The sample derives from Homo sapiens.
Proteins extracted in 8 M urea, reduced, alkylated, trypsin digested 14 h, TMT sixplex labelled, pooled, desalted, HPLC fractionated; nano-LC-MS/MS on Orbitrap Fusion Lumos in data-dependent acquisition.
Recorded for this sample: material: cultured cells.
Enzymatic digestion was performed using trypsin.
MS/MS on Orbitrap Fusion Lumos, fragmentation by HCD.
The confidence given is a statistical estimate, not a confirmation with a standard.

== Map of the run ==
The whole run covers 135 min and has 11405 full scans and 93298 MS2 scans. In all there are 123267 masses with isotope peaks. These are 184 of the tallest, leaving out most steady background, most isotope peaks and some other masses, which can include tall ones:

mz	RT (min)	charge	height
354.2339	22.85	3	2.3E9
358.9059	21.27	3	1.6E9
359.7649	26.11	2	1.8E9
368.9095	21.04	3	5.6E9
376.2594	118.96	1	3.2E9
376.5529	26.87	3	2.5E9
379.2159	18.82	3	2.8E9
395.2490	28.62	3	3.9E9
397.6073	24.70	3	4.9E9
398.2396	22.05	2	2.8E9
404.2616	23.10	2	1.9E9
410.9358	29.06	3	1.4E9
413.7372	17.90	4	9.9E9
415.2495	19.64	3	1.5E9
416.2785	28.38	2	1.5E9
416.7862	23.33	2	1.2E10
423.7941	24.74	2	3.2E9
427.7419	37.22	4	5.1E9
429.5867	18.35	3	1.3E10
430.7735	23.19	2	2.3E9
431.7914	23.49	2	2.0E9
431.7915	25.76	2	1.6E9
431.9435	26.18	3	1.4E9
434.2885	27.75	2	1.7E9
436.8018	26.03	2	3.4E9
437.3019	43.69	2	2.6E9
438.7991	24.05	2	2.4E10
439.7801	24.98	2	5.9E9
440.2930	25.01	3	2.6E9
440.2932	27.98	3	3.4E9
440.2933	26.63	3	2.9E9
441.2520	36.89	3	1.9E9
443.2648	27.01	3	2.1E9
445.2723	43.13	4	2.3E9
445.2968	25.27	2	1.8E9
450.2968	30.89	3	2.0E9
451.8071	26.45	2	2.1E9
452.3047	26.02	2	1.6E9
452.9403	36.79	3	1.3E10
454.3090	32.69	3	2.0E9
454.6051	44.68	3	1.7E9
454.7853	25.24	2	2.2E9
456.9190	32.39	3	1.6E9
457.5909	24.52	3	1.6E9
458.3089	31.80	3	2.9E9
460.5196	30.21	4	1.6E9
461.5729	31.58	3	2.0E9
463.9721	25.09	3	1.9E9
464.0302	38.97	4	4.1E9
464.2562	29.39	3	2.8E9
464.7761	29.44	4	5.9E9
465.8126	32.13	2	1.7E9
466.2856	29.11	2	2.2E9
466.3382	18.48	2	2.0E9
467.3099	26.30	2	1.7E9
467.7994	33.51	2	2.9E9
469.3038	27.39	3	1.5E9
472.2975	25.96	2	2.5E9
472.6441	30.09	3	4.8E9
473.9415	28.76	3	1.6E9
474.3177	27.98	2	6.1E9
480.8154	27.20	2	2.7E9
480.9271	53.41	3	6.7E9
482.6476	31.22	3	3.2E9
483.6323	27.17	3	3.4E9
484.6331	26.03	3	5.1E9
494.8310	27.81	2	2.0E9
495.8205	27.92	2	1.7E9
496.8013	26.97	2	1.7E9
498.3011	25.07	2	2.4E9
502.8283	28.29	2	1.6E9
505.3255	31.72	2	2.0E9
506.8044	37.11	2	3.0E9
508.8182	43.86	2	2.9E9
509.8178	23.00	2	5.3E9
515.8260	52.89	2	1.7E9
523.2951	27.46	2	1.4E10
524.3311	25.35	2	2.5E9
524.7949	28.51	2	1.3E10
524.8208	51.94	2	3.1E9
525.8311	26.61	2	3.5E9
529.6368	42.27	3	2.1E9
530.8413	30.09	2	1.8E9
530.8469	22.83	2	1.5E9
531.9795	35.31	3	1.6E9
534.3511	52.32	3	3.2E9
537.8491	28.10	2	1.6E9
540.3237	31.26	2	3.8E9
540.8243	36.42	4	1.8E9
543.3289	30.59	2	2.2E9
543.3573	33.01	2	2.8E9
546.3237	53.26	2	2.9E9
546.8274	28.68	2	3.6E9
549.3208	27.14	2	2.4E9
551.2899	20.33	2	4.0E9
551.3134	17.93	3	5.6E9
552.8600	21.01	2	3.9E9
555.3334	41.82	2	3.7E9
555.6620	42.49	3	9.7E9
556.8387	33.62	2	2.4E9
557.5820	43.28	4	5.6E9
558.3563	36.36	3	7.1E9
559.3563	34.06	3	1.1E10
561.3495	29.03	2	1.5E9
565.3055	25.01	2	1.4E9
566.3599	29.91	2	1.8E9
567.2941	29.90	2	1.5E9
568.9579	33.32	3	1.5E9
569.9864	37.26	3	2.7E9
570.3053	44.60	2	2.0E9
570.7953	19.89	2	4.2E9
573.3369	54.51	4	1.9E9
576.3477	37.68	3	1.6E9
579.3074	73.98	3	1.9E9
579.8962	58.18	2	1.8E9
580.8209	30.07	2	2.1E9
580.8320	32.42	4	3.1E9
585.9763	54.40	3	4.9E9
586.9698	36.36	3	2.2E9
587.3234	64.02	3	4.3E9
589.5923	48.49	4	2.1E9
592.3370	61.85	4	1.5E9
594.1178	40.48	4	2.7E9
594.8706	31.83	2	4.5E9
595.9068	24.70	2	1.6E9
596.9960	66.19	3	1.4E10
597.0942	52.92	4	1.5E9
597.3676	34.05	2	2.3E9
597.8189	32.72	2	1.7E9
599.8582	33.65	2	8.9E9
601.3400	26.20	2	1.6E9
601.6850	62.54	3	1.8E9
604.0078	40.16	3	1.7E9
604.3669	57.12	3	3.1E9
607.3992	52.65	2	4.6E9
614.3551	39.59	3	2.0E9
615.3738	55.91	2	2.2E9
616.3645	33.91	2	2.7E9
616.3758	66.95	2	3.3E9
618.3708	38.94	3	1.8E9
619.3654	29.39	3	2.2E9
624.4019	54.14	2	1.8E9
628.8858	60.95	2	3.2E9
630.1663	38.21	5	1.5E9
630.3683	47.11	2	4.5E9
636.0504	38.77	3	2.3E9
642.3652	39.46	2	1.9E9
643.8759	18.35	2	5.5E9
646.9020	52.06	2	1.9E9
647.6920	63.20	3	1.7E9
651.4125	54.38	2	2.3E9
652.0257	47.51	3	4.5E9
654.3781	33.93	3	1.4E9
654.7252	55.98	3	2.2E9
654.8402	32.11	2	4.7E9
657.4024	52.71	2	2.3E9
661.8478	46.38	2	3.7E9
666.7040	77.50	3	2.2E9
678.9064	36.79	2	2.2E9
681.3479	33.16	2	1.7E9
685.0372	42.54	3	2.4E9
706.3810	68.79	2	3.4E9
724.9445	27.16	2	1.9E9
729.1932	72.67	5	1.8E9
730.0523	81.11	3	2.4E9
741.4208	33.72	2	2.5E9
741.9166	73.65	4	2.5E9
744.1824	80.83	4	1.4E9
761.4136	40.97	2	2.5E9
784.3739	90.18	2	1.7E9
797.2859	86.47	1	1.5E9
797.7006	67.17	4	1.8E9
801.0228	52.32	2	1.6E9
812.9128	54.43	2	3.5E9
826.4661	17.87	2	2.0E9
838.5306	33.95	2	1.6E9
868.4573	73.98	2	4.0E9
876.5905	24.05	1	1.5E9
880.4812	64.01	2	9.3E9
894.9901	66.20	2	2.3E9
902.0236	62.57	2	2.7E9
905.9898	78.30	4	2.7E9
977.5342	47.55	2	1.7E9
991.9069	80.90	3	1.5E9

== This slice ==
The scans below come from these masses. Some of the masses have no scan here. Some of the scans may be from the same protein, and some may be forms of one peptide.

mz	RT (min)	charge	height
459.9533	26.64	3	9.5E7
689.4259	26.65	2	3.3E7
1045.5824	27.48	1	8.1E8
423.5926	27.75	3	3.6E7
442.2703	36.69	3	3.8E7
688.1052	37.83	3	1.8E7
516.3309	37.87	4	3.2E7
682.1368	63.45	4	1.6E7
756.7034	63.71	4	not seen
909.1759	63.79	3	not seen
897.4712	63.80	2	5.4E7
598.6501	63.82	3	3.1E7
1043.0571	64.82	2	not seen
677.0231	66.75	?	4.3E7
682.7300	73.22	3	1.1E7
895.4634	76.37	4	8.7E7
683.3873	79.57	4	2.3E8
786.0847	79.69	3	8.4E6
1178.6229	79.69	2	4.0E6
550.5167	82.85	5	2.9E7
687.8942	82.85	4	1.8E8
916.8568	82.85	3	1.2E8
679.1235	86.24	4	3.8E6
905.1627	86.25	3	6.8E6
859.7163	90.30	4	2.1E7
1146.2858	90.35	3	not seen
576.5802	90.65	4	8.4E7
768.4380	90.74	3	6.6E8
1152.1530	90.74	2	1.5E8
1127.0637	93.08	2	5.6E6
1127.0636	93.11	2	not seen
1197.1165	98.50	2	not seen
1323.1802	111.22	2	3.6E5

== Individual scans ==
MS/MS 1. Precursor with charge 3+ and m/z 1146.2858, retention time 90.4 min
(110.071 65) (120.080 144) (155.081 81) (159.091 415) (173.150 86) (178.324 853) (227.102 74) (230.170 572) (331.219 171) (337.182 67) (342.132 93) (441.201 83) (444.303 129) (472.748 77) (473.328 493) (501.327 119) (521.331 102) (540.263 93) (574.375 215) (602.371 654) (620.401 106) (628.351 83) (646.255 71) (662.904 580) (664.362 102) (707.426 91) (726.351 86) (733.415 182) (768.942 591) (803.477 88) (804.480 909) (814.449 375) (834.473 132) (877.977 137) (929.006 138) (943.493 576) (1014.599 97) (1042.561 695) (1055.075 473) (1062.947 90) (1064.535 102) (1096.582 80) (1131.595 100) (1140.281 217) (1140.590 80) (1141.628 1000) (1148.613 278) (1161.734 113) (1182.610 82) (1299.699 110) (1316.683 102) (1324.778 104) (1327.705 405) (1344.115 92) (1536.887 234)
Assignments: 120.08 (imm(F)), 155.08 (internal-PG), 159.09 (imm(W)), 230.17 (intact tag), 331.22 (b1+), 444.30 (b2+), 473.33 (y2+), 501.33 (b3+), 521.33 (internal-YK(+229.16)), 540.26 (internal-PDEVV), 574.38 (a4+), 602.37 (b4+), 620.40 (y3+), 662.90 (y7++), 707.43 (y4+), 768.94 (y9++), 804.48 (y5+), 814.45 (b6+), 834.47 (y10++), 877.98 (y11++), 943.49 (b7+), 1042.56 (b8+), 1055.08 (y15++), 1140.28 (precursor-NH3+++), 1141.63 (b9+), 1161.73 (y6+), 1316.68 (b20++), 1327.71 (b10+), 1536.89 (y9+)
Peptide: (+229.16)-TLGTPDEVVWPGVTSMPDYK(+229.16)PSFPK(+229.16) at M+1 - near certain
Source protein: Cyclin-dependent kinase 2 (CDK2, P24941)

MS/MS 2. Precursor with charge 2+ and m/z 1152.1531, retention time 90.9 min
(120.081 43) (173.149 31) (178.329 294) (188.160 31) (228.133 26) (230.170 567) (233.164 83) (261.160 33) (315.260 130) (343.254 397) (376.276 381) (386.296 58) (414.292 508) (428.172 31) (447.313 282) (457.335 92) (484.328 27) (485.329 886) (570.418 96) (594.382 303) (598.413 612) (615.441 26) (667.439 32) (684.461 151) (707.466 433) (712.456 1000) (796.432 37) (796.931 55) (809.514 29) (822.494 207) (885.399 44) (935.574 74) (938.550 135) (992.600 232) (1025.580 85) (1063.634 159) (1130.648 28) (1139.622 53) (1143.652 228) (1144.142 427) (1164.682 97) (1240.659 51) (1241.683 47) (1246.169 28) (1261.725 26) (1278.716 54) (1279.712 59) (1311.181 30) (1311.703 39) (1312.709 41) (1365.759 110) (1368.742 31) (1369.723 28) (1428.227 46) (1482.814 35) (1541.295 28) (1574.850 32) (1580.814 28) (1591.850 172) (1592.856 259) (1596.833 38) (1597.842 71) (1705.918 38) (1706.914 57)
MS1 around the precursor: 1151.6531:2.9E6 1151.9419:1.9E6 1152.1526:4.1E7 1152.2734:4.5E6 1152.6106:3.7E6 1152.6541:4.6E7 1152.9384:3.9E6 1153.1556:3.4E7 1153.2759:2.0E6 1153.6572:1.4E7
Assignments: 120.08 (imm(F)), 228.13 (internal-LN), 230.17 (intact tag), 233.16 (internal-IF-CO), 261.16 (internal-IF), 315.26 (a1+), 343.25 (b1+), 376.28 (y1+), 386.30 (a2+), 414.29 (b2+), 447.31 (y2+), 457.34 (a3+), 485.33 (b3+), 570.42 (a4+), 594.38 (y3+), 598.41 (b4+), 684.46 (a5+), 707.47 (y4+), 712.46 (b5+), 796.43 (y13++), 796.93 (y13++ isotope), 809.51 (b6+), 822.49 (y5+), 935.57 (y6+), 938.55 (b7+), 992.60 (y7+), 1025.58 (b8+), 1063.63 (y8+), 1139.62 (b9+), 1143.65 (precursor-NH3++), 1164.68 (y9+), 1278.72 (y10+), 1279.71 (y10+ isotope), 1311.70 (b11+), 1312.71 (b11+ isotope), 1365.76 (y11+), 1368.74 (b12+), 1591.85 (y13+), 1592.86 (y13+ isotope), 1596.83 (b14+), 1597.84 (b14+ isotope)
Peptide: (+229.16)-LAALNPESNTAGLDIFAK(+229.16) - near certain
Source protein: Chloride intracellular channel protein 1 (CLIC1, O00299)

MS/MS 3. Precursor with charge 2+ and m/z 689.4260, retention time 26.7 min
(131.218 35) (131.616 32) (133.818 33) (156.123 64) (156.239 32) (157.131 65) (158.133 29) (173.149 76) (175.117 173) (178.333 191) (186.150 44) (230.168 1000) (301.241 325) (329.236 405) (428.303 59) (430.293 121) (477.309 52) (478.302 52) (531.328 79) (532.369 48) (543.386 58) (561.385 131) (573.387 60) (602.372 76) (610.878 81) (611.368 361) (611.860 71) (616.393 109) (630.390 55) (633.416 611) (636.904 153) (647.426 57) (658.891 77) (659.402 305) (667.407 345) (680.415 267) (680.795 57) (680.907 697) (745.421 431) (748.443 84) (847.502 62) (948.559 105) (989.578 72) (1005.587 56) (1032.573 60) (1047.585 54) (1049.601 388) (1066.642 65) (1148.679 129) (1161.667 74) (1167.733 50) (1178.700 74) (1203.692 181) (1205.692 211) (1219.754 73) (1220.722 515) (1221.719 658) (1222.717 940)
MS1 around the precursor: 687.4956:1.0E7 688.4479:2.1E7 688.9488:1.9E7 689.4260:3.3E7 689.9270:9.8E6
Assignments: 175.12 (y1+), 230.17 (intact tag), 301.24 (a1+), 329.24 (b1+), 531.33 (b3+), 532.37 (y2+), 602.37 (b7++), 616.39 (y3-NH3+), 630.39 (b4+), 633.42 (y3+), 680.42 (precursor-H2O++), 680.91 (precursor-NH3++), 745.42 (b5+), 748.44 (y4+), 847.50 (y5+), 948.56 (y6+), 1032.57 (y7-NH3+), 1049.60 (y7+)
Peptide: (+229.16)-VTTVDTK(+229.16)R - near certain
Source protein: Chloride intracellular channel protein 1 (CLIC1, O00299)

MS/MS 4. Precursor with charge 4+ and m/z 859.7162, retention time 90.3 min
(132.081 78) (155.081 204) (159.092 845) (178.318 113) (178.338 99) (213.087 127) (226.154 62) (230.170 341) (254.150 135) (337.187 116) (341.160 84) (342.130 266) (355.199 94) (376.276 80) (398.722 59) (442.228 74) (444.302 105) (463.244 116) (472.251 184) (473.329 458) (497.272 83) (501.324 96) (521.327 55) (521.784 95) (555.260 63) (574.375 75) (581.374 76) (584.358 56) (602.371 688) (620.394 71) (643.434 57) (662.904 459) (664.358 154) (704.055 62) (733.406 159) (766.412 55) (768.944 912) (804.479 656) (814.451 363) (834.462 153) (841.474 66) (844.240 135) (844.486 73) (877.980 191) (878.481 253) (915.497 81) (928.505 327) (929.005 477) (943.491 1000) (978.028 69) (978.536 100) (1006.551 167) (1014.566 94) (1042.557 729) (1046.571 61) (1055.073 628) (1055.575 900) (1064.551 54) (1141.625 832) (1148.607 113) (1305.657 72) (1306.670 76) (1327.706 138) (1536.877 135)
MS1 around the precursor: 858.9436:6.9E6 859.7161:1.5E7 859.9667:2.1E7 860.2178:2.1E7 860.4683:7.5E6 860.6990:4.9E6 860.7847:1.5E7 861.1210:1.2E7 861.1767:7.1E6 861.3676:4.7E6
Assignments: 155.08 (internal-PG), 159.09 (imm(W)), 213.09 (internal-PD), 230.17 (intact tag), 254.15 (internal-PGV), 341.16 (internal-WPG), 342.13 (internal-PDE), 355.20 (internal-PGVT), 376.28 (y1+), 442.23 (internal-PGVTS), 444.30 (b2+), 473.33 (y2+), 501.32 (b3+), 521.33 (internal-YK(+229.16)), 574.38 (a4+), 581.37 (y6++), 584.36 (b4-H2O+), 602.37 (b4+), 620.39 (y3+), 662.90 (y7++), 733.41 (internal-PDYK(+229.16)), 768.94 (y9++), 804.48 (y5+), 814.45 (b6+), 834.46 (y10++), 877.98 (y11++), 878.48 (y11++ isotope), 915.50 (a7+), 928.51 (y12++), 929.01 (y12++ isotope), 943.49 (b7+), 978.03 (y13++), 978.54 (y13++ isotope), 1006.55 (y14++), 1014.57 (a8+), 1042.56 (b8+), 1046.57 (y15-NH3++), 1055.07 (y15++), 1055.58 (y15++ isotope), 1141.63 (b9+), 1327.71 (b10+), 1536.88 (y9+)
Peptide: (+229.16)-TLGTPDEVVWPGVTSMPDYK(+229.16)PSFPK(+229.16) - near certain
Source protein: Cyclin-dependent kinase 2 (CDK2, P24941)

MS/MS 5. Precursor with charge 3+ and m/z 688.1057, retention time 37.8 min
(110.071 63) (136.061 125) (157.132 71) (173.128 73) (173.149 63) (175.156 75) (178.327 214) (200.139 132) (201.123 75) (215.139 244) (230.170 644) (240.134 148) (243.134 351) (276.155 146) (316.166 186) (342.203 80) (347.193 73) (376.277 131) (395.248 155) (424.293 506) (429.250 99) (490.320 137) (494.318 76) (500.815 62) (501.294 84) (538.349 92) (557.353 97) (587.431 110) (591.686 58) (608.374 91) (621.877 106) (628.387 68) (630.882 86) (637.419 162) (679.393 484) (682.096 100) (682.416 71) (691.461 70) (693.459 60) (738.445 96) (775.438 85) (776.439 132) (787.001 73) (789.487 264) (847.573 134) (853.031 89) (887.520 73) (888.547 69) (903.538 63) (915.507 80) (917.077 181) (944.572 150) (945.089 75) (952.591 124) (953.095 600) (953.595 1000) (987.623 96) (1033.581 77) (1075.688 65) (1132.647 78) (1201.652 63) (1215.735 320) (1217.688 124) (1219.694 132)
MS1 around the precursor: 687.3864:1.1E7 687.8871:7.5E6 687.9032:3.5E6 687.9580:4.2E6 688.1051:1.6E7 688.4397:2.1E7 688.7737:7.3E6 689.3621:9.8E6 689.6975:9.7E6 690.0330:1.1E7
Assignments: 230.17 (intact tag), 376.28 (y1+), 395.25 (b3++), 424.29 (y4++), 490.32 (y3+), 494.32 (b5++), 538.35 (y6++), 587.43 (b1+), 608.37 (b7++), 637.42 (y8++), 682.10 (precursor-H2O+++), 738.45 (y10++), 787.00 (b8++), 789.49 (b3+), 847.57 (y4+), 888.55 (b4+), 987.62 (b5+), 1075.69 (y6+), 1215.74 (b7+)
Peptide: (+229.16)-K(+229.16)SDVVLDK(+229.16)GGK(+229.16) - near certain
Source protein: UPF0235 protein C15orf40 (C15orf40, Q8WUR7)

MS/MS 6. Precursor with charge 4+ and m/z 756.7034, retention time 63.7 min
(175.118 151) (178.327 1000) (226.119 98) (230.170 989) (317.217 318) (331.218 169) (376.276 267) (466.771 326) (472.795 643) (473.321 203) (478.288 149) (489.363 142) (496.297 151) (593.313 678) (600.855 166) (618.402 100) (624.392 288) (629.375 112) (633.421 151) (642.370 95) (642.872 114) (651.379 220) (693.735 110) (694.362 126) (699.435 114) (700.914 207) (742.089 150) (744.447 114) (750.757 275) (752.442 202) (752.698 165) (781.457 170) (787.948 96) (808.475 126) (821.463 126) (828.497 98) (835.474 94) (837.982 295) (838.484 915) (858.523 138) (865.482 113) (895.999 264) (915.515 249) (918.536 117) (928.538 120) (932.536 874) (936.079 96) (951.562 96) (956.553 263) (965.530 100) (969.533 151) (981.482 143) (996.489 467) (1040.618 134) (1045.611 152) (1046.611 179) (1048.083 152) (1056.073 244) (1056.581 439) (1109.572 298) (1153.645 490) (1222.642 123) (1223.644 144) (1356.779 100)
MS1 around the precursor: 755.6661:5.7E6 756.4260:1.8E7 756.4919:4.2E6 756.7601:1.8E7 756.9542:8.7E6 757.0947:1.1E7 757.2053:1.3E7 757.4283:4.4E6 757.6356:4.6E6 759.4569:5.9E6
Assignments: 230.17 (intact tag), 376.28 (y1+), 472.80 (b4++), 489.36 (y2+), 600.86 (b6++), 618.40 (y3+), 624.39 (b10+++), 642.37 (b7-H2O++), 642.87 (b7-NH3++), 651.38 (b7++), 699.44 (b12+++), 700.91 (b8++), 752.44 (precursor-NH3++++), 752.70 (precursor-NH3++++ isotope), 781.46 (y4+), 928.54 (y5+), 936.08 (b10++), 1040.62 (y13++), 1056.58 (y6+), 1153.65 (y7+)
Peptide: (+229.16)-LK(+229.16)EDQQTVLK(+229.16)PQFYEIK(+229.16) - near certain
Source protein: Nucleolar protein 10 (NOL10, Q9BSC4)

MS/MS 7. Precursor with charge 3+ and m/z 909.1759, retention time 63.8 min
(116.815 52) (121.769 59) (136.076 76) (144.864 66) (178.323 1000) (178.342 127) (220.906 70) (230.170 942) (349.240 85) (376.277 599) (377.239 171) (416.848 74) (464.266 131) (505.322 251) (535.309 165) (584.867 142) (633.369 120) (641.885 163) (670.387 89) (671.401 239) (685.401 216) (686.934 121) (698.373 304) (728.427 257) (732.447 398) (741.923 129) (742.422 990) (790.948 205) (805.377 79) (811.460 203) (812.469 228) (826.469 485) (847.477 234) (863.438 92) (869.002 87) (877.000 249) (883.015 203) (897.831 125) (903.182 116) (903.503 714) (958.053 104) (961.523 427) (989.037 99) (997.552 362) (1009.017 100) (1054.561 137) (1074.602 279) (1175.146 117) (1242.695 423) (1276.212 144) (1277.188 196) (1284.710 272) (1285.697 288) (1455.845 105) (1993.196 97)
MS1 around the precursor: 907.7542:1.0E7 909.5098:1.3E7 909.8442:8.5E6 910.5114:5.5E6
Assignments: 136.08 (imm(Y)), 230.17 (intact tag), 349.24 (a1+), 376.28 (y1+), 377.24 (b1+), 464.27 (b2+), 505.32 (y2+), 535.31 (b3+), 584.87 (b6++), 633.37 (b7-NH3++), 641.89 (b7++), 685.40 (b8++), 698.37 (b4+), 732.45 (y4+), 742.42 (b9++), 790.95 (b10++), 811.46 (b5+), 826.47 (b11++), 847.48 (y5+), 883.02 (b12++), 903.18 (precursor-H2O+++), 903.50 (precursor-NH3+++), 958.05 (y13++), 961.52 (y6+), 989.04 (b14-NH3++), 997.55 (b14++), 1054.56 (b15++), 1074.60 (y7+), 1175.15 (y17++), 1242.70 (y9+)
Peptide: (+229.16)-FSAYIK(+229.16)NSNPALNDNLEK(+229.16) - near certain
Source protein: Chloride intracellular channel protein 1 (CLIC1, O00299)

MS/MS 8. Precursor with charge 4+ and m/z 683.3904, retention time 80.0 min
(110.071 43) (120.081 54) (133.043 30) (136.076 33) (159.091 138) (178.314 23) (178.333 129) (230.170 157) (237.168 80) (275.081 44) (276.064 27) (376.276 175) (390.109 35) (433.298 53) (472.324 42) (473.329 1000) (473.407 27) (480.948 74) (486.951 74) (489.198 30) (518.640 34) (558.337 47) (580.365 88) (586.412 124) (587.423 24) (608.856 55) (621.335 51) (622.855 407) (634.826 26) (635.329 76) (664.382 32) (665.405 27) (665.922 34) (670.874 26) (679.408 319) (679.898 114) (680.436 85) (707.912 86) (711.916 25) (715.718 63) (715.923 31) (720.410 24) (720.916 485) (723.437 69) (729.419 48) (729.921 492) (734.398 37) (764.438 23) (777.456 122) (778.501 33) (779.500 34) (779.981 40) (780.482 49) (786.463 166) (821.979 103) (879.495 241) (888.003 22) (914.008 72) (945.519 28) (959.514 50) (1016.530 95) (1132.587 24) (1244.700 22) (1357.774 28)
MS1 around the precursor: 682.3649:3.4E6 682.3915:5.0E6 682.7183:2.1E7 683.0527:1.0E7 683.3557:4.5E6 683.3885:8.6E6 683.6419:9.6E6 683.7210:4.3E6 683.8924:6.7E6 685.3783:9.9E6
Assignments: 120.08 (imm(F)), 133.04 (imm(C(cam))), 230.17 (intact tag), 237.17 (y2++), 275.08 (internal-C(+57.02)N), 276.06 (internal-DC(+57.02)), 376.28 (y1+), 390.11 (internal-DC(+57.02)N), 473.33 (y2+), 558.34 (b6++), 586.41 (y3+), 587.42 (b1+), 622.86 (b7++), 720.92 (b9-H2O++), 729.92 (b9++), 777.46 (b10-H2O++), 786.46 (b10++), 821.98 (b11++), 879.50 (b12++), 959.51 (b13++), 1016.53 (b14++), 1244.70 (b7+), 1357.77 (b8+)
Peptide: (+229.16)-K(+229.16)FLD(-18.01)GNELTLADC(+57.02)NLLPK(+229.16) - likely
Source protein: Chloride intracellular channel protein 1 (CLIC1, O00299), if the peptide is right

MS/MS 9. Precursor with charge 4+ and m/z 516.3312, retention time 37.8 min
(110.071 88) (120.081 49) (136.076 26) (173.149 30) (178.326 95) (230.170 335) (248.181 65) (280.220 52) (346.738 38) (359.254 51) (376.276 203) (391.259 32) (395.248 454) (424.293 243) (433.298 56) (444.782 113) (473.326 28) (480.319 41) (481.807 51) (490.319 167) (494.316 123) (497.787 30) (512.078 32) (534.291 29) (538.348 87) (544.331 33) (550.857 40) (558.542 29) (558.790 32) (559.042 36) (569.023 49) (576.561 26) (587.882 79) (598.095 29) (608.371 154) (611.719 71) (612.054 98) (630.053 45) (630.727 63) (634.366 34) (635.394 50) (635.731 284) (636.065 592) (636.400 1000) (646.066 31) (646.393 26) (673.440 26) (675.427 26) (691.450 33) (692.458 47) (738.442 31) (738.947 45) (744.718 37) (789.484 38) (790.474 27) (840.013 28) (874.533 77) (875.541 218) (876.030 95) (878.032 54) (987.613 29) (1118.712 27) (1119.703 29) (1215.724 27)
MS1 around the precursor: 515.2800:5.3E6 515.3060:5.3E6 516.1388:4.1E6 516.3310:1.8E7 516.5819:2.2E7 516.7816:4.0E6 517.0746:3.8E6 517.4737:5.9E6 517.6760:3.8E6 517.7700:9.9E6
The same neutral mass as scan 5, at another charge and at about the same time. Recurring here: that scan's b3++, b5++, b7++, y1+, y3+, y4++, y6++ and y10++.
Assignments: 230.17 (intact tag), 376.28 (y1+), 395.25 (b3++), 424.29 (y4++), 433.30 (y2+), 444.78 (b4++), 481.81 (y5++), 490.32 (y3+), 494.32 (b5++), 512.08 (precursor-NH3++++), 538.35 (y6++), 550.86 (b6++), 587.88 (y7++), 608.37 (b7++), 738.44 (y10++), 738.95 (y10++ isotope), 789.48 (b3+)
Peptide: (+229.16)-K(+229.16)SDVVLDK(+229.16)GGK(+229.16) - near certain
Source protein: UPF0235 protein C15orf40 (C15orf40, Q8WUR7)

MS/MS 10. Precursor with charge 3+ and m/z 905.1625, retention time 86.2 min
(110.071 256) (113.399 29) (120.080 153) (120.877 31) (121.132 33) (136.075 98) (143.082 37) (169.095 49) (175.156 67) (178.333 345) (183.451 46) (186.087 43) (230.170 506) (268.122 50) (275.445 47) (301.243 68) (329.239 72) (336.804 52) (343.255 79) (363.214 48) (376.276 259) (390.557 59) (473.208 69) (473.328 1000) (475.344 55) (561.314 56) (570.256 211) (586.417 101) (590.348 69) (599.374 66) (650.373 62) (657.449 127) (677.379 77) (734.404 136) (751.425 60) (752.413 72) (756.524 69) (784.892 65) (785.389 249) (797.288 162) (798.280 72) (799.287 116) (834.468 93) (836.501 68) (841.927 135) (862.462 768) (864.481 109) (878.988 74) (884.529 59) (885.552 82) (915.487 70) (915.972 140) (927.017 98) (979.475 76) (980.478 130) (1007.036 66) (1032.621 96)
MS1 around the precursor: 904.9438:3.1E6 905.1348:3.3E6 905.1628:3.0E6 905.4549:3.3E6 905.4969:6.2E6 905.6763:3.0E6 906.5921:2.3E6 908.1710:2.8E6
Assignments: 110.07 (imm(H)), 120.08 (imm(F)), 136.08 (imm(Y)), 186.09 (internal-GQ), 230.17 (intact tag), 301.24 (a1+), 329.24 (b1+), 376.28 (y1+), 473.33 (y2+), 570.26 (internal-PPPYD), 586.42 (y3+), 590.35 (b4+), 657.45 (y4+), 677.38 (b5+), 734.40 (b6+), 756.52 (y5+), 784.89 (b13++), 834.47 (a7+), 862.46 (b7+), 885.55 (y6+), 979.48 (b16++), 1032.62 (y7+)
Peptide: (+229.16)-VGFGSGQPPPYDHLFEVALPK(+229.16) - near certain
Source protein: Hamartin (TSC1, Q92574)

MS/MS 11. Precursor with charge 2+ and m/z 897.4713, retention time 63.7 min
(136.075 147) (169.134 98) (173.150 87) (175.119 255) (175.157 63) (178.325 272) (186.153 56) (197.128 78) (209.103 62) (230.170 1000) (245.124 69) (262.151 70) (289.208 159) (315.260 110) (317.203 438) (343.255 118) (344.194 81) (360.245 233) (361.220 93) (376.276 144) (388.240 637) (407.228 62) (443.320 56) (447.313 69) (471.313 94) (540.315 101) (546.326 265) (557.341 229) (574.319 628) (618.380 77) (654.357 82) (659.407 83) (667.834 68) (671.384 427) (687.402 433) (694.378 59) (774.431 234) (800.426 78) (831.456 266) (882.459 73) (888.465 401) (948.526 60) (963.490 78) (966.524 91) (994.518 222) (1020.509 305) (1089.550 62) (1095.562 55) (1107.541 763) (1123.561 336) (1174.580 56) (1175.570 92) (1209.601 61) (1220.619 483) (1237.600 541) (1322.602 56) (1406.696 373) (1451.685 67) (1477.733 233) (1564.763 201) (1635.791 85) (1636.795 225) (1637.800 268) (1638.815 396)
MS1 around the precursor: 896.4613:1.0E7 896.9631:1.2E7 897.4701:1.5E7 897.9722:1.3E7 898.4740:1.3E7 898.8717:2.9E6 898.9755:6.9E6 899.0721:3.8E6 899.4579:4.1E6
Assignments: 136.08 (imm(Y)), 169.13 (internal-PV-CO), 175.12 (y1+), 197.13 (internal-PV), 230.17 (intact tag), 245.12 (y2-NH3+), 262.15 (y2+), 289.21 (a1+), 317.20 (b1+), 344.19 (y3-NH3+), 360.25 (a2+), 361.22 (y3+), 388.24 (b2+), 540.32 (y5-NH3+), 546.33 (a3+), 557.34 (y5+), 574.32 (b3+), 654.36 (y6-NH3+), 659.41 (a4+), 671.38 (y6+), 687.40 (b4+), 774.43 (b5+), 800.43 (y7+), 831.46 (b6+), 888.47 (precursor-H2O++), 963.49 (y8+), 966.52 (a7+), 994.52 (b7+), 1020.51 (y9+), 1095.56 (a8+), 1107.54 (y10+), 1123.56 (b8+), 1220.62 (y11+), 1237.60 (b9+), 1406.70 (y12+), 1477.73 (y13+)
Peptide: (+229.16)-SAWLSGYENPVVSR - near certain
Source protein: Prolyl 4-hydroxylase subunit alpha-1 (P4HA1, P13674)

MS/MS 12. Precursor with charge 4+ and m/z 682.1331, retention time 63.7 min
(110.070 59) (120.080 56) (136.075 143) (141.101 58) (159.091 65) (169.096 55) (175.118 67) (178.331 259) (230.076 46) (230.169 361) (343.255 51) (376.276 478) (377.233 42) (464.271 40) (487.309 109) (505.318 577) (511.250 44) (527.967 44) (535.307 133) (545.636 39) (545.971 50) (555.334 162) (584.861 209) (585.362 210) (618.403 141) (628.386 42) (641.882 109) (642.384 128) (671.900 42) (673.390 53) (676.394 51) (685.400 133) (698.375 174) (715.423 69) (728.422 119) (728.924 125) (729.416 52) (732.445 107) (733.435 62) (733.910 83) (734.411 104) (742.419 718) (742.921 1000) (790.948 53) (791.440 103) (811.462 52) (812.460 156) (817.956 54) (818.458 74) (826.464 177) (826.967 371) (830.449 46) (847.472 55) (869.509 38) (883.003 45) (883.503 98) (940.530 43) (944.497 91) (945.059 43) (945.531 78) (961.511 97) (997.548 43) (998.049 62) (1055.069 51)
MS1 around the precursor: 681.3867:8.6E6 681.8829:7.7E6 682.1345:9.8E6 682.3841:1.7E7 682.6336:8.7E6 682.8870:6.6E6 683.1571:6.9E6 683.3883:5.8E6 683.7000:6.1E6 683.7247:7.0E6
The same neutral mass as scan 7, at another charge and at about the same time. The peaks in common include scan 7's b11++, b12++, b14++, y1+, y2+, y4+, y5+ and y6+.
Assignments: 120.08 (imm(F)), 136.08 (imm(Y)), 141.10 (internal-PA-CO), 169.10 (internal-PA), 230.08 (internal-ND), 230.17 (intact tag), 376.28 (y1+), 464.27 (b2+), 487.31 (y2-H2O+), 505.32 (y2+), 511.25 (internal-PALND), 535.31 (b3+), 584.86 (b6++), 585.36 (b6++ isotope), 618.40 (y3+), 641.88 (b7++), 642.38 (b7++ isotope), 676.39 (b8-H2O++), 685.40 (b8++), 698.38 (b4+), 715.42 (y4-NH3+), 732.45 (y4+), 733.91 (b9-NH3++), 734.41 (b9-NH3++ isotope), 742.42 (b9++), 742.92 (b9++ isotope), 790.95 (b10++), 811.46 (b5+), 817.96 (b11-NH3++), 818.46 (b11-NH3++ isotope), 826.46 (b11++), 830.45 (y5-NH3+), 847.47 (y5+), 883.00 (b12++), 944.50 (y6-NH3+), 961.51 (y6+), 997.55 (b14++), 998.05 (b14++ isotope)
Peptide: (+229.16)-FSAYIK(+229.16)NSNPALNDNLEK(+229.16) - near certain
Source protein: Chloride intracellular channel protein 1 (CLIC1, O00299)

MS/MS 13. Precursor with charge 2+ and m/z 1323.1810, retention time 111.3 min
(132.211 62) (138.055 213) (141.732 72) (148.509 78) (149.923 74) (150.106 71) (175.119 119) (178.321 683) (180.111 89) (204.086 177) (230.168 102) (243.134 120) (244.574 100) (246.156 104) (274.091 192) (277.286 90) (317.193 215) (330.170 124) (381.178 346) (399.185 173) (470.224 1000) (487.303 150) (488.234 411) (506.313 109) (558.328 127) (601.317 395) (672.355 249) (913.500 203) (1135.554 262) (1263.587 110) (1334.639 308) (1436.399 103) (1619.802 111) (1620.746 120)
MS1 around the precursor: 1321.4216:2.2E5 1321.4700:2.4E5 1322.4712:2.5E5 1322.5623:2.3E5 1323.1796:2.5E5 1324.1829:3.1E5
Assignments: nothing assigned
Peptide: unidentified

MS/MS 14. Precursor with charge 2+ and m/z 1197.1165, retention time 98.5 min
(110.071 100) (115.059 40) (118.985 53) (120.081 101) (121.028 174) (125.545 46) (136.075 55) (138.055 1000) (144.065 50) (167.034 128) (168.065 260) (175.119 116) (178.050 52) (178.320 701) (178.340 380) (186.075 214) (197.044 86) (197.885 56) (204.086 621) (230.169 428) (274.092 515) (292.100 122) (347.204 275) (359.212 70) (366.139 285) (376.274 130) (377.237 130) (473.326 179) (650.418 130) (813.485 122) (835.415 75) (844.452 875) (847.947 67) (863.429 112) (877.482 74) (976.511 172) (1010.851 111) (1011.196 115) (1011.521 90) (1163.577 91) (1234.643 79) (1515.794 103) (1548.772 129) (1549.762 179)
Assignments: 120.08 (imm(F)), 175.12 (y1+), 230.17 (intact tag), 347.20 (y3+), 377.24 (b1+), 844.45 (y8+), 863.43 (b6+), 976.51 (b7+), 1548.77 (b12+), 1549.76 (b12+ isotope)
Peptide: (+229.16)-FGPC(+57.02)ATLWASLDPVSVDTAR at M+1 - likely
Source protein: FH1/FH2 domain-containing protein 1 (FHOD1, Q9Y613), if the peptide is right

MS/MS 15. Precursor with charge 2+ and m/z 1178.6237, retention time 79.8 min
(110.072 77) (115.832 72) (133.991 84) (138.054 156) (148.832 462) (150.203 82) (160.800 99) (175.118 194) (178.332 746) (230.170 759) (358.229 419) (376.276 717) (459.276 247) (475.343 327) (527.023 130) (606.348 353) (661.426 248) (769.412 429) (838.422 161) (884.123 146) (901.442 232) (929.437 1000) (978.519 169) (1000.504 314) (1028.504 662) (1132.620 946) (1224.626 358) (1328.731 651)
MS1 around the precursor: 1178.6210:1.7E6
Assignments: 230.17 (intact tag), 358.23 (b1+), 376.28 (y1+), 459.28 (b2+), 475.34 (y2+), 606.35 (b3+), 661.43 (y3+), 769.41 (b4+), 901.44 (a5+), 929.44 (b5+), 1028.50 (b6+), 1132.62 (y8+), 1224.63 (b8+), 1328.73 (y10+)
Peptide: (+229.16)-QTFYC(+57.02)VPVPGESTWVK(+229.16) - near certain
Source protein: Mini-chromosome maintenance complex-binding protein (MCMBP, Q9BTE3)

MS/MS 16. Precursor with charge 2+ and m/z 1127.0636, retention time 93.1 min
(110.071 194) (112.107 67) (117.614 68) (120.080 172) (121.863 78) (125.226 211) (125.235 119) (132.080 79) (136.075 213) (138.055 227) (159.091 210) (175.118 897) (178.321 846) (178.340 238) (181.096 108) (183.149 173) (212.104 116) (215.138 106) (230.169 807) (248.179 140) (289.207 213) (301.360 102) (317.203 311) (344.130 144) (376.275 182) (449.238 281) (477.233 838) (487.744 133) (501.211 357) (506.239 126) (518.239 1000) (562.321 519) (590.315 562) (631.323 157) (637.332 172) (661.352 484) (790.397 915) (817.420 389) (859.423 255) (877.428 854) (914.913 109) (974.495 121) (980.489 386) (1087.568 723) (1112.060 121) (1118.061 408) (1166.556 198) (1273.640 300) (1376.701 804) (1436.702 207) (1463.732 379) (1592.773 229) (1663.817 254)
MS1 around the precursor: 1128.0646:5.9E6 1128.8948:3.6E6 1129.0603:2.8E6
Assignments: 136.08 (imm(Y)), 159.09 (imm(W)), 175.12 (y1+), 230.17 (intact tag), 289.21 (a1+), 317.20 (b1+), 344.13 (internal-PMD), 449.24 (a2+), 477.23 (b2+), 501.21 (y4-NH3+), 518.24 (y4+), 562.32 (a3+), 590.32 (b3+), 631.32 (y5+), 661.35 (b4+), 790.40 (b5+), 817.42 (y7+), 859.42 (b6-H2O+), 877.43 (b6+), 980.49 (y8+), 1087.57 (b8+), 1118.06 (precursor-H2O++), 1166.56 (y9+), 1273.64 (b9+), 1376.70 (y11+), 1436.70 (b10+), 1463.73 (y12+), 1592.77 (y13+), 1663.82 (y14+)
Peptide: (+229.16)-SC(+57.02)IAESPLWYSVIPMDR - near certain
Source protein: Zinc finger MYM-type protein 3 (ZMYM3, Q14202)

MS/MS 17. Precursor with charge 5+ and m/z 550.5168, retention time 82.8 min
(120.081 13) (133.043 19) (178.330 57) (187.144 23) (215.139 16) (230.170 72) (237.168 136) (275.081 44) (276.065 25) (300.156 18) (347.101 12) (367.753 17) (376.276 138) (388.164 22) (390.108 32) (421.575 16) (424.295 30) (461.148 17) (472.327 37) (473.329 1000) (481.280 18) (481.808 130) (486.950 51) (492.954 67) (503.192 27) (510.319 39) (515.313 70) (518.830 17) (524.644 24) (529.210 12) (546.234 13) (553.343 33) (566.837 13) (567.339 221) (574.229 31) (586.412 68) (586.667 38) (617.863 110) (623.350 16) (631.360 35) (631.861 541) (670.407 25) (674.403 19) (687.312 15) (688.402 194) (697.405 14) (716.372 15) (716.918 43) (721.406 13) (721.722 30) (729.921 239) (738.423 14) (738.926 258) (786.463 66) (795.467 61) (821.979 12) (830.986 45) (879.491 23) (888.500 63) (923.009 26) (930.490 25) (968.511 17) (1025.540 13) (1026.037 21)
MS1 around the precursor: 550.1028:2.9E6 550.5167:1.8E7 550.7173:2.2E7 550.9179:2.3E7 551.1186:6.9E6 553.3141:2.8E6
Assignments: 120.08 (imm(F)), 133.04 (imm(C(cam))), 187.14 (internal-LT-CO), 215.14 (internal-LT), 230.17 (intact tag), 237.17 (y2++), 275.08 (internal-C(+57.02)N), 276.07 (internal-DC(+57.02)), 300.16 (internal-LAD), 347.10 (internal-ADC(+57.02)), 367.75 (b2++), 376.28 (y1+), 388.16 (internal-C(+57.02)NL), 390.11 (internal-DC(+57.02)N), 424.30 (b3++), 461.15 (internal-ADC(+57.02)N), 473.33 (y2+), 481.81 (b4++), 503.19 (internal-DC(+57.02)NL), 510.32 (b5++), 567.34 (b6++), 586.41 (y3+), 623.35 (b7-NH3++), 631.86 (b7++), 688.40 (b8++), 729.92 (b9-H2O++), 738.93 (b9++), 786.46 (b10-H2O++), 795.47 (b10++), 821.98 (b11-H2O++), 830.99 (b11++), 879.49 (b12-H2O++), 888.50 (b12++), 968.51 (b13++), 1025.54 (b14++), 1026.04 (b14++ isotope)
Peptide: (+229.16)-K(+229.16)FLDGNELTLADC(+57.02)NLLPK(+229.16) - near certain
Source protein: Chloride intracellular channel protein 1 (CLIC1, O00299)

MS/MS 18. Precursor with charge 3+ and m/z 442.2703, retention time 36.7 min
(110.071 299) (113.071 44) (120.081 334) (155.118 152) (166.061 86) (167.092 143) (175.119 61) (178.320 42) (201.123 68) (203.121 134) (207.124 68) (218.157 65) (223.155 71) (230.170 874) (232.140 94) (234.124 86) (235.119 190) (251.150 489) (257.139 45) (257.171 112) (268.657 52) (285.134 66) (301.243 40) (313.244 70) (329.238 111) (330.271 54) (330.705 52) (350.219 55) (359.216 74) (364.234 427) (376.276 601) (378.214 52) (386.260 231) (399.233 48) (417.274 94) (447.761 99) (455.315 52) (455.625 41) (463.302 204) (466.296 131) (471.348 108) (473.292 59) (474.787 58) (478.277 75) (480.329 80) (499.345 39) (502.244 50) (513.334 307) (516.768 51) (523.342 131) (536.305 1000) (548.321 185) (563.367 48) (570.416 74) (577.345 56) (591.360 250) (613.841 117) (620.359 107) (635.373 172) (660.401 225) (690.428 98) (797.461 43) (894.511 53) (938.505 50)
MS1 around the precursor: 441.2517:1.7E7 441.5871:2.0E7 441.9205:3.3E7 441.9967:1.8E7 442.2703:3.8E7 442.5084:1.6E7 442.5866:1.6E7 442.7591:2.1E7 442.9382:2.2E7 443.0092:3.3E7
Assignments: 110.07 (imm(H)), 223.16 (a2+), 230.17 (intact tag), 251.15 (b2+), 268.66 (y2++), 350.22 (internal-HIV), 364.23 (b3+), 376.28 (y1+), 463.30 (b4+), 478.28 (internal-HIVQ), 536.31 (y2+), 563.37 (a5+), 591.36 (b5+), 635.37 (y3+), 690.43 (b6+)
Peptide: LHIVQVVC(+57.02)K(+229.16) - near certain
Source protein: Chloride intracellular channel protein 1 (CLIC1, O00299)

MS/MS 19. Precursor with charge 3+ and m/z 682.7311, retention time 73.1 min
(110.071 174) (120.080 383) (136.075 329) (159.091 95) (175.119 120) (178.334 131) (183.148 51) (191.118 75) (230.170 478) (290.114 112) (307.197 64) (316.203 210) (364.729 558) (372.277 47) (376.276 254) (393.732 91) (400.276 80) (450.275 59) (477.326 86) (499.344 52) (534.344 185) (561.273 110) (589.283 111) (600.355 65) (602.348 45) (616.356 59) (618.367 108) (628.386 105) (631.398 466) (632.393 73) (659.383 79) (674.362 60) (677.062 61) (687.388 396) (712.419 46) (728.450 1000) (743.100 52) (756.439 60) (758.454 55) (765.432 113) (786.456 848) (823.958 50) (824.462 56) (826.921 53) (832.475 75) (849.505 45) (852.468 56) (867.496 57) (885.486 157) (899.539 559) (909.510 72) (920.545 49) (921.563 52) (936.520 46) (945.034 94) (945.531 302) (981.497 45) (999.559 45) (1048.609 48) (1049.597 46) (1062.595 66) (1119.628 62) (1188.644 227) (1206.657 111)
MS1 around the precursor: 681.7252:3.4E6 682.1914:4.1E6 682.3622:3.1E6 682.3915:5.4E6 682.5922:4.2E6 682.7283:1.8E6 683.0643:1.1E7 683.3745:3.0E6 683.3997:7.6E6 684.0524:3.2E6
Assignments: 175.12 (y1+), 230.17 (intact tag), 372.28 (a2+), 400.28 (b2+), 499.34 (b3+), 628.39 (b4+), 677.06 (precursor-NH3+++), 756.44 (b5+), 823.96 (y12++), 824.46 (y12++ isotope), 832.48 (y5-NH3+), 849.51 (y5+), 885.49 (b6+), 920.55 (y6+), 936.52 (b13++), 1048.61 (y7+)
Peptide: (+229.16)-GIVEQEIQAMVSK(+229.16)R - very likely
Source protein: Huntingtin (HTT, P42858)
Probable co-eluting peptide: (+229.16)-GLESAVIYGSLPPGTK(+229.16)/3 at m/z 683.07, with 376.28 (y1+), 534.34 (y3+), 631.40 (y4+), 687.39 (b5+), 728.45 (y5+), 786.46 (b6+), 899.54 (b7+), 1062.60 (b8+), 1119.63 (b9+), 1206.66 (b10+)

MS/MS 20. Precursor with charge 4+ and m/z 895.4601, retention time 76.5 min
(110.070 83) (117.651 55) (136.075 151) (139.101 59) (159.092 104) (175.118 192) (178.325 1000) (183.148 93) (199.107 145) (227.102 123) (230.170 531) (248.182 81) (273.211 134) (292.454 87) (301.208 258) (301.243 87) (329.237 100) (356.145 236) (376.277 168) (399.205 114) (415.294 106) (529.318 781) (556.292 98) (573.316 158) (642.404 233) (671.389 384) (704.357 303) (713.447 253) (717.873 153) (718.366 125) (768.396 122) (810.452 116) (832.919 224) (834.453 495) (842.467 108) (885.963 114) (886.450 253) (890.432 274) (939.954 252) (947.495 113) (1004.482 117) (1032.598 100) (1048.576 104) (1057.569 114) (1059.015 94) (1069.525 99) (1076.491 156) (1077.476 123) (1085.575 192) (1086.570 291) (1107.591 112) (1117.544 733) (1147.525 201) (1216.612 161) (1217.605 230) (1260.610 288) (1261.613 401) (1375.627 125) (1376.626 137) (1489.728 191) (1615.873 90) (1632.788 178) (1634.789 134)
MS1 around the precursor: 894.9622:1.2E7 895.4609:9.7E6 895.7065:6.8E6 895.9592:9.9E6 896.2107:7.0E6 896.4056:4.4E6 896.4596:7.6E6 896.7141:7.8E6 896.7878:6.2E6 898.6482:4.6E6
Assignments: 136.08 (imm(Y)), 230.17 (intact tag), 301.24 (a1+), 329.24 (b1+), 356.15 (internal-PEE), 376.28 (y1+), 671.39 (b4+), 717.87 (y11++), 768.40 (y12++), 832.92 (y13++), 834.45 (b5+), 890.43 (y14++), 939.95 (y15++), 1004.48 (y16++), 1032.60 (y7+), 1048.58 (b7+), 1117.54 (y18++)
Peptide: (+229.16)-VLDNYLTSPLPEEVDETSAEDEGVSQRK(+229.16) - very likely
Source protein: Chloride intracellular channel protein 1 (CLIC1, O00299)

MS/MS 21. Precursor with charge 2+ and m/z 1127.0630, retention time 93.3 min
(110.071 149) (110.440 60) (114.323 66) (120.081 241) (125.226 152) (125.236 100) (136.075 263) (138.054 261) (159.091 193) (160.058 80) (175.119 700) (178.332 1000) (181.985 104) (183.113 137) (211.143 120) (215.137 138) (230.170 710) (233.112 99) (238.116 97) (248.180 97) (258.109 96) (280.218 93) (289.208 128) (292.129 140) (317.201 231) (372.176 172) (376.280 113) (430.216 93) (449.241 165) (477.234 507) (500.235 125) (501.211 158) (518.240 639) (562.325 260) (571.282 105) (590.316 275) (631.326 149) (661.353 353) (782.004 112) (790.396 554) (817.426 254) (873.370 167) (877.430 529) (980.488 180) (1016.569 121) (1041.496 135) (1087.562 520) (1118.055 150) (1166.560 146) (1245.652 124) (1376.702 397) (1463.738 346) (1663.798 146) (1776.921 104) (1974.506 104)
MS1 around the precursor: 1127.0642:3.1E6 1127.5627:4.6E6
The same precursor as scan 16 and at about the same time. Shared peaks include that scan's y4+, y5+, y7+, y8+, y9+, y11+, y12+ and y14+.
Assignments: 136.08 (imm(Y)), 159.09 (imm(W)), 175.12 (y1+), 211.14 (internal-PL), 230.17 (intact tag), 289.21 (a1+), 317.20 (b1+), 449.24 (a2+), 477.23 (b2+), 500.24 (y4-H2O+), 501.21 (y4-NH3+), 518.24 (y4+), 562.33 (a3+), 590.32 (b3+), 631.33 (y5+), 661.35 (b4+), 790.40 (b5+), 817.43 (y7+), 877.43 (b6+), 980.49 (y8+), 1087.56 (b8+), 1118.06 (precursor-H2O++), 1166.56 (y9+), 1376.70 (y11+), 1463.74 (y12+), 1663.80 (y14+), 1776.92 (y15+)
Peptide: (+229.16)-SC(+57.02)IAESPLWYSVIPMDR - near certain
Source protein: Zinc finger MYM-type protein 3 (ZMYM3, Q14202)

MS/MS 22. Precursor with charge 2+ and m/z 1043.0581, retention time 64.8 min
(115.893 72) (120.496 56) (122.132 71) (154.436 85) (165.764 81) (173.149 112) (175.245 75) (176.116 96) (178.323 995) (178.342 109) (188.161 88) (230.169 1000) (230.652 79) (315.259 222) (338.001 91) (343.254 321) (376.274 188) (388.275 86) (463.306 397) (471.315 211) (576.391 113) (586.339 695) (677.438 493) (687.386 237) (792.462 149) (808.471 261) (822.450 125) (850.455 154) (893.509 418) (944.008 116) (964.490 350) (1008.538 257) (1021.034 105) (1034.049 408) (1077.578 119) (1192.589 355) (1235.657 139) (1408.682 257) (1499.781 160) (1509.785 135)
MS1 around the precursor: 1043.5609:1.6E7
Assignments: 230.17 (intact tag), 315.26 (a1+), 343.25 (b1+), 376.27 (y1+), 463.31 (y2+), 471.32 (b2+), 576.39 (y3+), 586.34 (b3+), 677.44 (y4+), 687.39 (b4+), 792.46 (y5+), 822.45 (a5+), 850.46 (b5+), 893.51 (y6+), 964.49 (b6+), 1008.54 (y7+), 1034.05 (precursor-H2O++), 1077.58 (b7+), 1192.59 (b8+), 1235.66 (y9+), 1408.68 (b10+), 1499.78 (y11+)
Peptide: (+229.16)-LQDTYNLDTDTISK(+229.16) - near certain
Source protein: Prolyl 4-hydroxylase subunit alpha-1 (P4HA1, P13674)

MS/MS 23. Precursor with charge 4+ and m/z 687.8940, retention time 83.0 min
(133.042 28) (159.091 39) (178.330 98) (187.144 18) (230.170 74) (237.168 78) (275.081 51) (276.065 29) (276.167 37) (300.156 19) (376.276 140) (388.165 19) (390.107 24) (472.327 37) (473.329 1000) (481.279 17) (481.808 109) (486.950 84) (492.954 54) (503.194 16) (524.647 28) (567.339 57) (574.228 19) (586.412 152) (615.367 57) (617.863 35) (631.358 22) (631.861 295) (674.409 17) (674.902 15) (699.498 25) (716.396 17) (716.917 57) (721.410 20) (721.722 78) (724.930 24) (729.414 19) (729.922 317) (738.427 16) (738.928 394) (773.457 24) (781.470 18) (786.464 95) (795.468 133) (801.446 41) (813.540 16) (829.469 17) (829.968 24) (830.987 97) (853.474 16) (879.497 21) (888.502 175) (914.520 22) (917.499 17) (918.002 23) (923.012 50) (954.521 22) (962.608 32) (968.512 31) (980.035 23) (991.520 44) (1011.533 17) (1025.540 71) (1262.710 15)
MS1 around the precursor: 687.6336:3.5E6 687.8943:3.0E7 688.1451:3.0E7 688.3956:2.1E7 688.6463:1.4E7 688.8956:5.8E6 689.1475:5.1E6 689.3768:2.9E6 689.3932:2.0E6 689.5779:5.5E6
Same neutral mass as scan 17, at another charge and at about the same time. Recurring here: scan 17's b11++, b12++, b13++, b14++, y1+, y2+, y2++ and y3+.
Assignments: 133.04 (imm(C(cam))), 230.17 (intact tag), 237.17 (y2++), 275.08 (internal-C(+57.02)N), 276.07 (internal-DC(+57.02)), 300.16 (internal-LAD), 376.28 (y1+), 388.17 (internal-C(+57.02)NL), 390.11 (internal-DC(+57.02)N), 473.33 (y2+), 481.81 (b4++), 503.19 (internal-DC(+57.02)NL), 567.34 (b6++), 586.41 (y3+), 631.86 (b7++), 699.50 (y4+), 729.92 (b9-H2O++), 738.93 (b9++), 786.46 (b10-H2O++), 795.47 (b10++), 813.54 (y5+), 830.99 (b11++), 879.50 (b12-H2O++), 888.50 (b12++), 962.61 (b4+), 968.51 (b13++), 1025.54 (b14++), 1262.71 (b7+)
Peptide: (+229.16)-K(+229.16)FLDGNELTLADC(+57.02)NLLPK(+229.16) - near certain
Source protein: Chloride intracellular channel protein 1 (CLIC1, O00299)

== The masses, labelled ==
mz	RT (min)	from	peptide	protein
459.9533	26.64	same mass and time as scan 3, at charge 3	(+229.16)-VTTVDTK(+229.16)R	CLIC1
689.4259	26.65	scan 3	(+229.16)-VTTVDTK(+229.16)R	CLIC1
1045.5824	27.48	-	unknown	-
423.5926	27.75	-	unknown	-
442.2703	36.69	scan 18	LHIVQVVC(+57.02)K(+229.16)	CLIC1
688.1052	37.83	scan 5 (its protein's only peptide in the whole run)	(+229.16)-K(+229.16)SDVVLDK(+229.16)GGK(+229.16)	C15orf40 (rests on one peptide)
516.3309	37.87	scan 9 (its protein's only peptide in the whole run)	(+229.16)-K(+229.16)SDVVLDK(+229.16)GGK(+229.16)	C15orf40 (rests on one peptide)
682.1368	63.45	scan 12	(+229.16)-FSAYIK(+229.16)NSNPALNDNLEK(+229.16)	CLIC1
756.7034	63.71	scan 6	(+229.16)-LK(+229.16)EDQQTVLK(+229.16)PQFYEIK(+229.16)	NOL10
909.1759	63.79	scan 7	(+229.16)-FSAYIK(+229.16)NSNPALNDNLEK(+229.16)	CLIC1
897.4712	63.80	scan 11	(+229.16)-SAWLSGYENPVVSR	P4HA1
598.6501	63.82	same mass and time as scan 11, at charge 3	(+229.16)-SAWLSGYENPVVSR	P4HA1
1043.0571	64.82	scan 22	(+229.16)-LQDTYNLDTDTISK(+229.16)	P4HA1
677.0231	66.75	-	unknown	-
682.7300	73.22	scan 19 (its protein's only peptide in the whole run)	(+229.16)-GIVEQEIQAMVSK(+229.16)R	HTT (rests on one peptide)
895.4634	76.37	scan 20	(+229.16)-VLDNYLTSPLPEEVDETSAEDEGVSQRK(+229.16)	CLIC1
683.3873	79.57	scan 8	(+229.16)-K(+229.16)FLD(-18.01)GNELTLADC(+57.02)NLLPK(+229.16) (uncertain)	CLIC1, if the peptide is right
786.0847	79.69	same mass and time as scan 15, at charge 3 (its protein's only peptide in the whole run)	(+229.16)-QTFYC(+57.02)VPVPGESTWVK(+229.16)	MCMBP (rests on one peptide)
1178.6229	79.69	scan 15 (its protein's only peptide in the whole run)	(+229.16)-QTFYC(+57.02)VPVPGESTWVK(+229.16)	MCMBP (rests on one peptide)
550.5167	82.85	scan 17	(+229.16)-K(+229.16)FLDGNELTLADC(+57.02)NLLPK(+229.16)	CLIC1
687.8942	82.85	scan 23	(+229.16)-K(+229.16)FLDGNELTLADC(+57.02)NLLPK(+229.16)	CLIC1
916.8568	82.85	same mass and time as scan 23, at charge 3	(+229.16)-K(+229.16)FLDGNELTLADC(+57.02)NLLPK(+229.16)	CLIC1
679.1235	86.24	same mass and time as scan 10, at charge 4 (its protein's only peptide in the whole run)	(+229.16)-VGFGSGQPPPYDHLFEVALPK(+229.16)	TSC1 (rests on one peptide)
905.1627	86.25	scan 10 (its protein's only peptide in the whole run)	(+229.16)-VGFGSGQPPPYDHLFEVALPK(+229.16)	TSC1 (rests on one peptide)
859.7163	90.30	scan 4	(+229.16)-TLGTPDEVVWPGVTSMPDYK(+229.16)PSFPK(+229.16)	CDK2
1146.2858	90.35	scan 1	(+229.16)-TLGTPDEVVWPGVTSMPDYK(+229.16)PSFPK(+229.16) at M+1	CDK2
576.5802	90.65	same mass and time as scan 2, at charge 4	(+229.16)-LAALNPESNTAGLDIFAK(+229.16)	CLIC1
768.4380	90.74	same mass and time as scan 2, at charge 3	(+229.16)-LAALNPESNTAGLDIFAK(+229.16)	CLIC1
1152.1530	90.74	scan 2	(+229.16)-LAALNPESNTAGLDIFAK(+229.16)	CLIC1
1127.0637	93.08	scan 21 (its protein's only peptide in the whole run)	(+229.16)-SC(+57.02)IAESPLWYSVIPMDR	ZMYM3 (rests on one peptide)
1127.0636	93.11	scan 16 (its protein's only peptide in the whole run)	(+229.16)-SC(+57.02)IAESPLWYSVIPMDR	ZMYM3 (rests on one peptide)
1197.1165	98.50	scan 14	(+229.16)-FGPC(+57.02)ATLWASLDPVSVDTAR at M+1 (uncertain)	FHOD1, if the peptide is right
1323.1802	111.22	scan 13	unknown	-

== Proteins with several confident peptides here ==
- Scans 2, 3, 7, 12, 17, 18, 20 and 23: 6 peptides of Chloride intracellular channel protein 1 (CLIC1, O00299). These scans cover residues 43-50, 96-131 and 139-192 of its 241 residues. Scan 8 may belong here too.
- Scans 11 and 22: 2 peptides of Prolyl 4-hydroxylase subunit alpha-1 (P4HA1, P13674). These scans cover residues 137-150 and 383-396 of its 534 residues.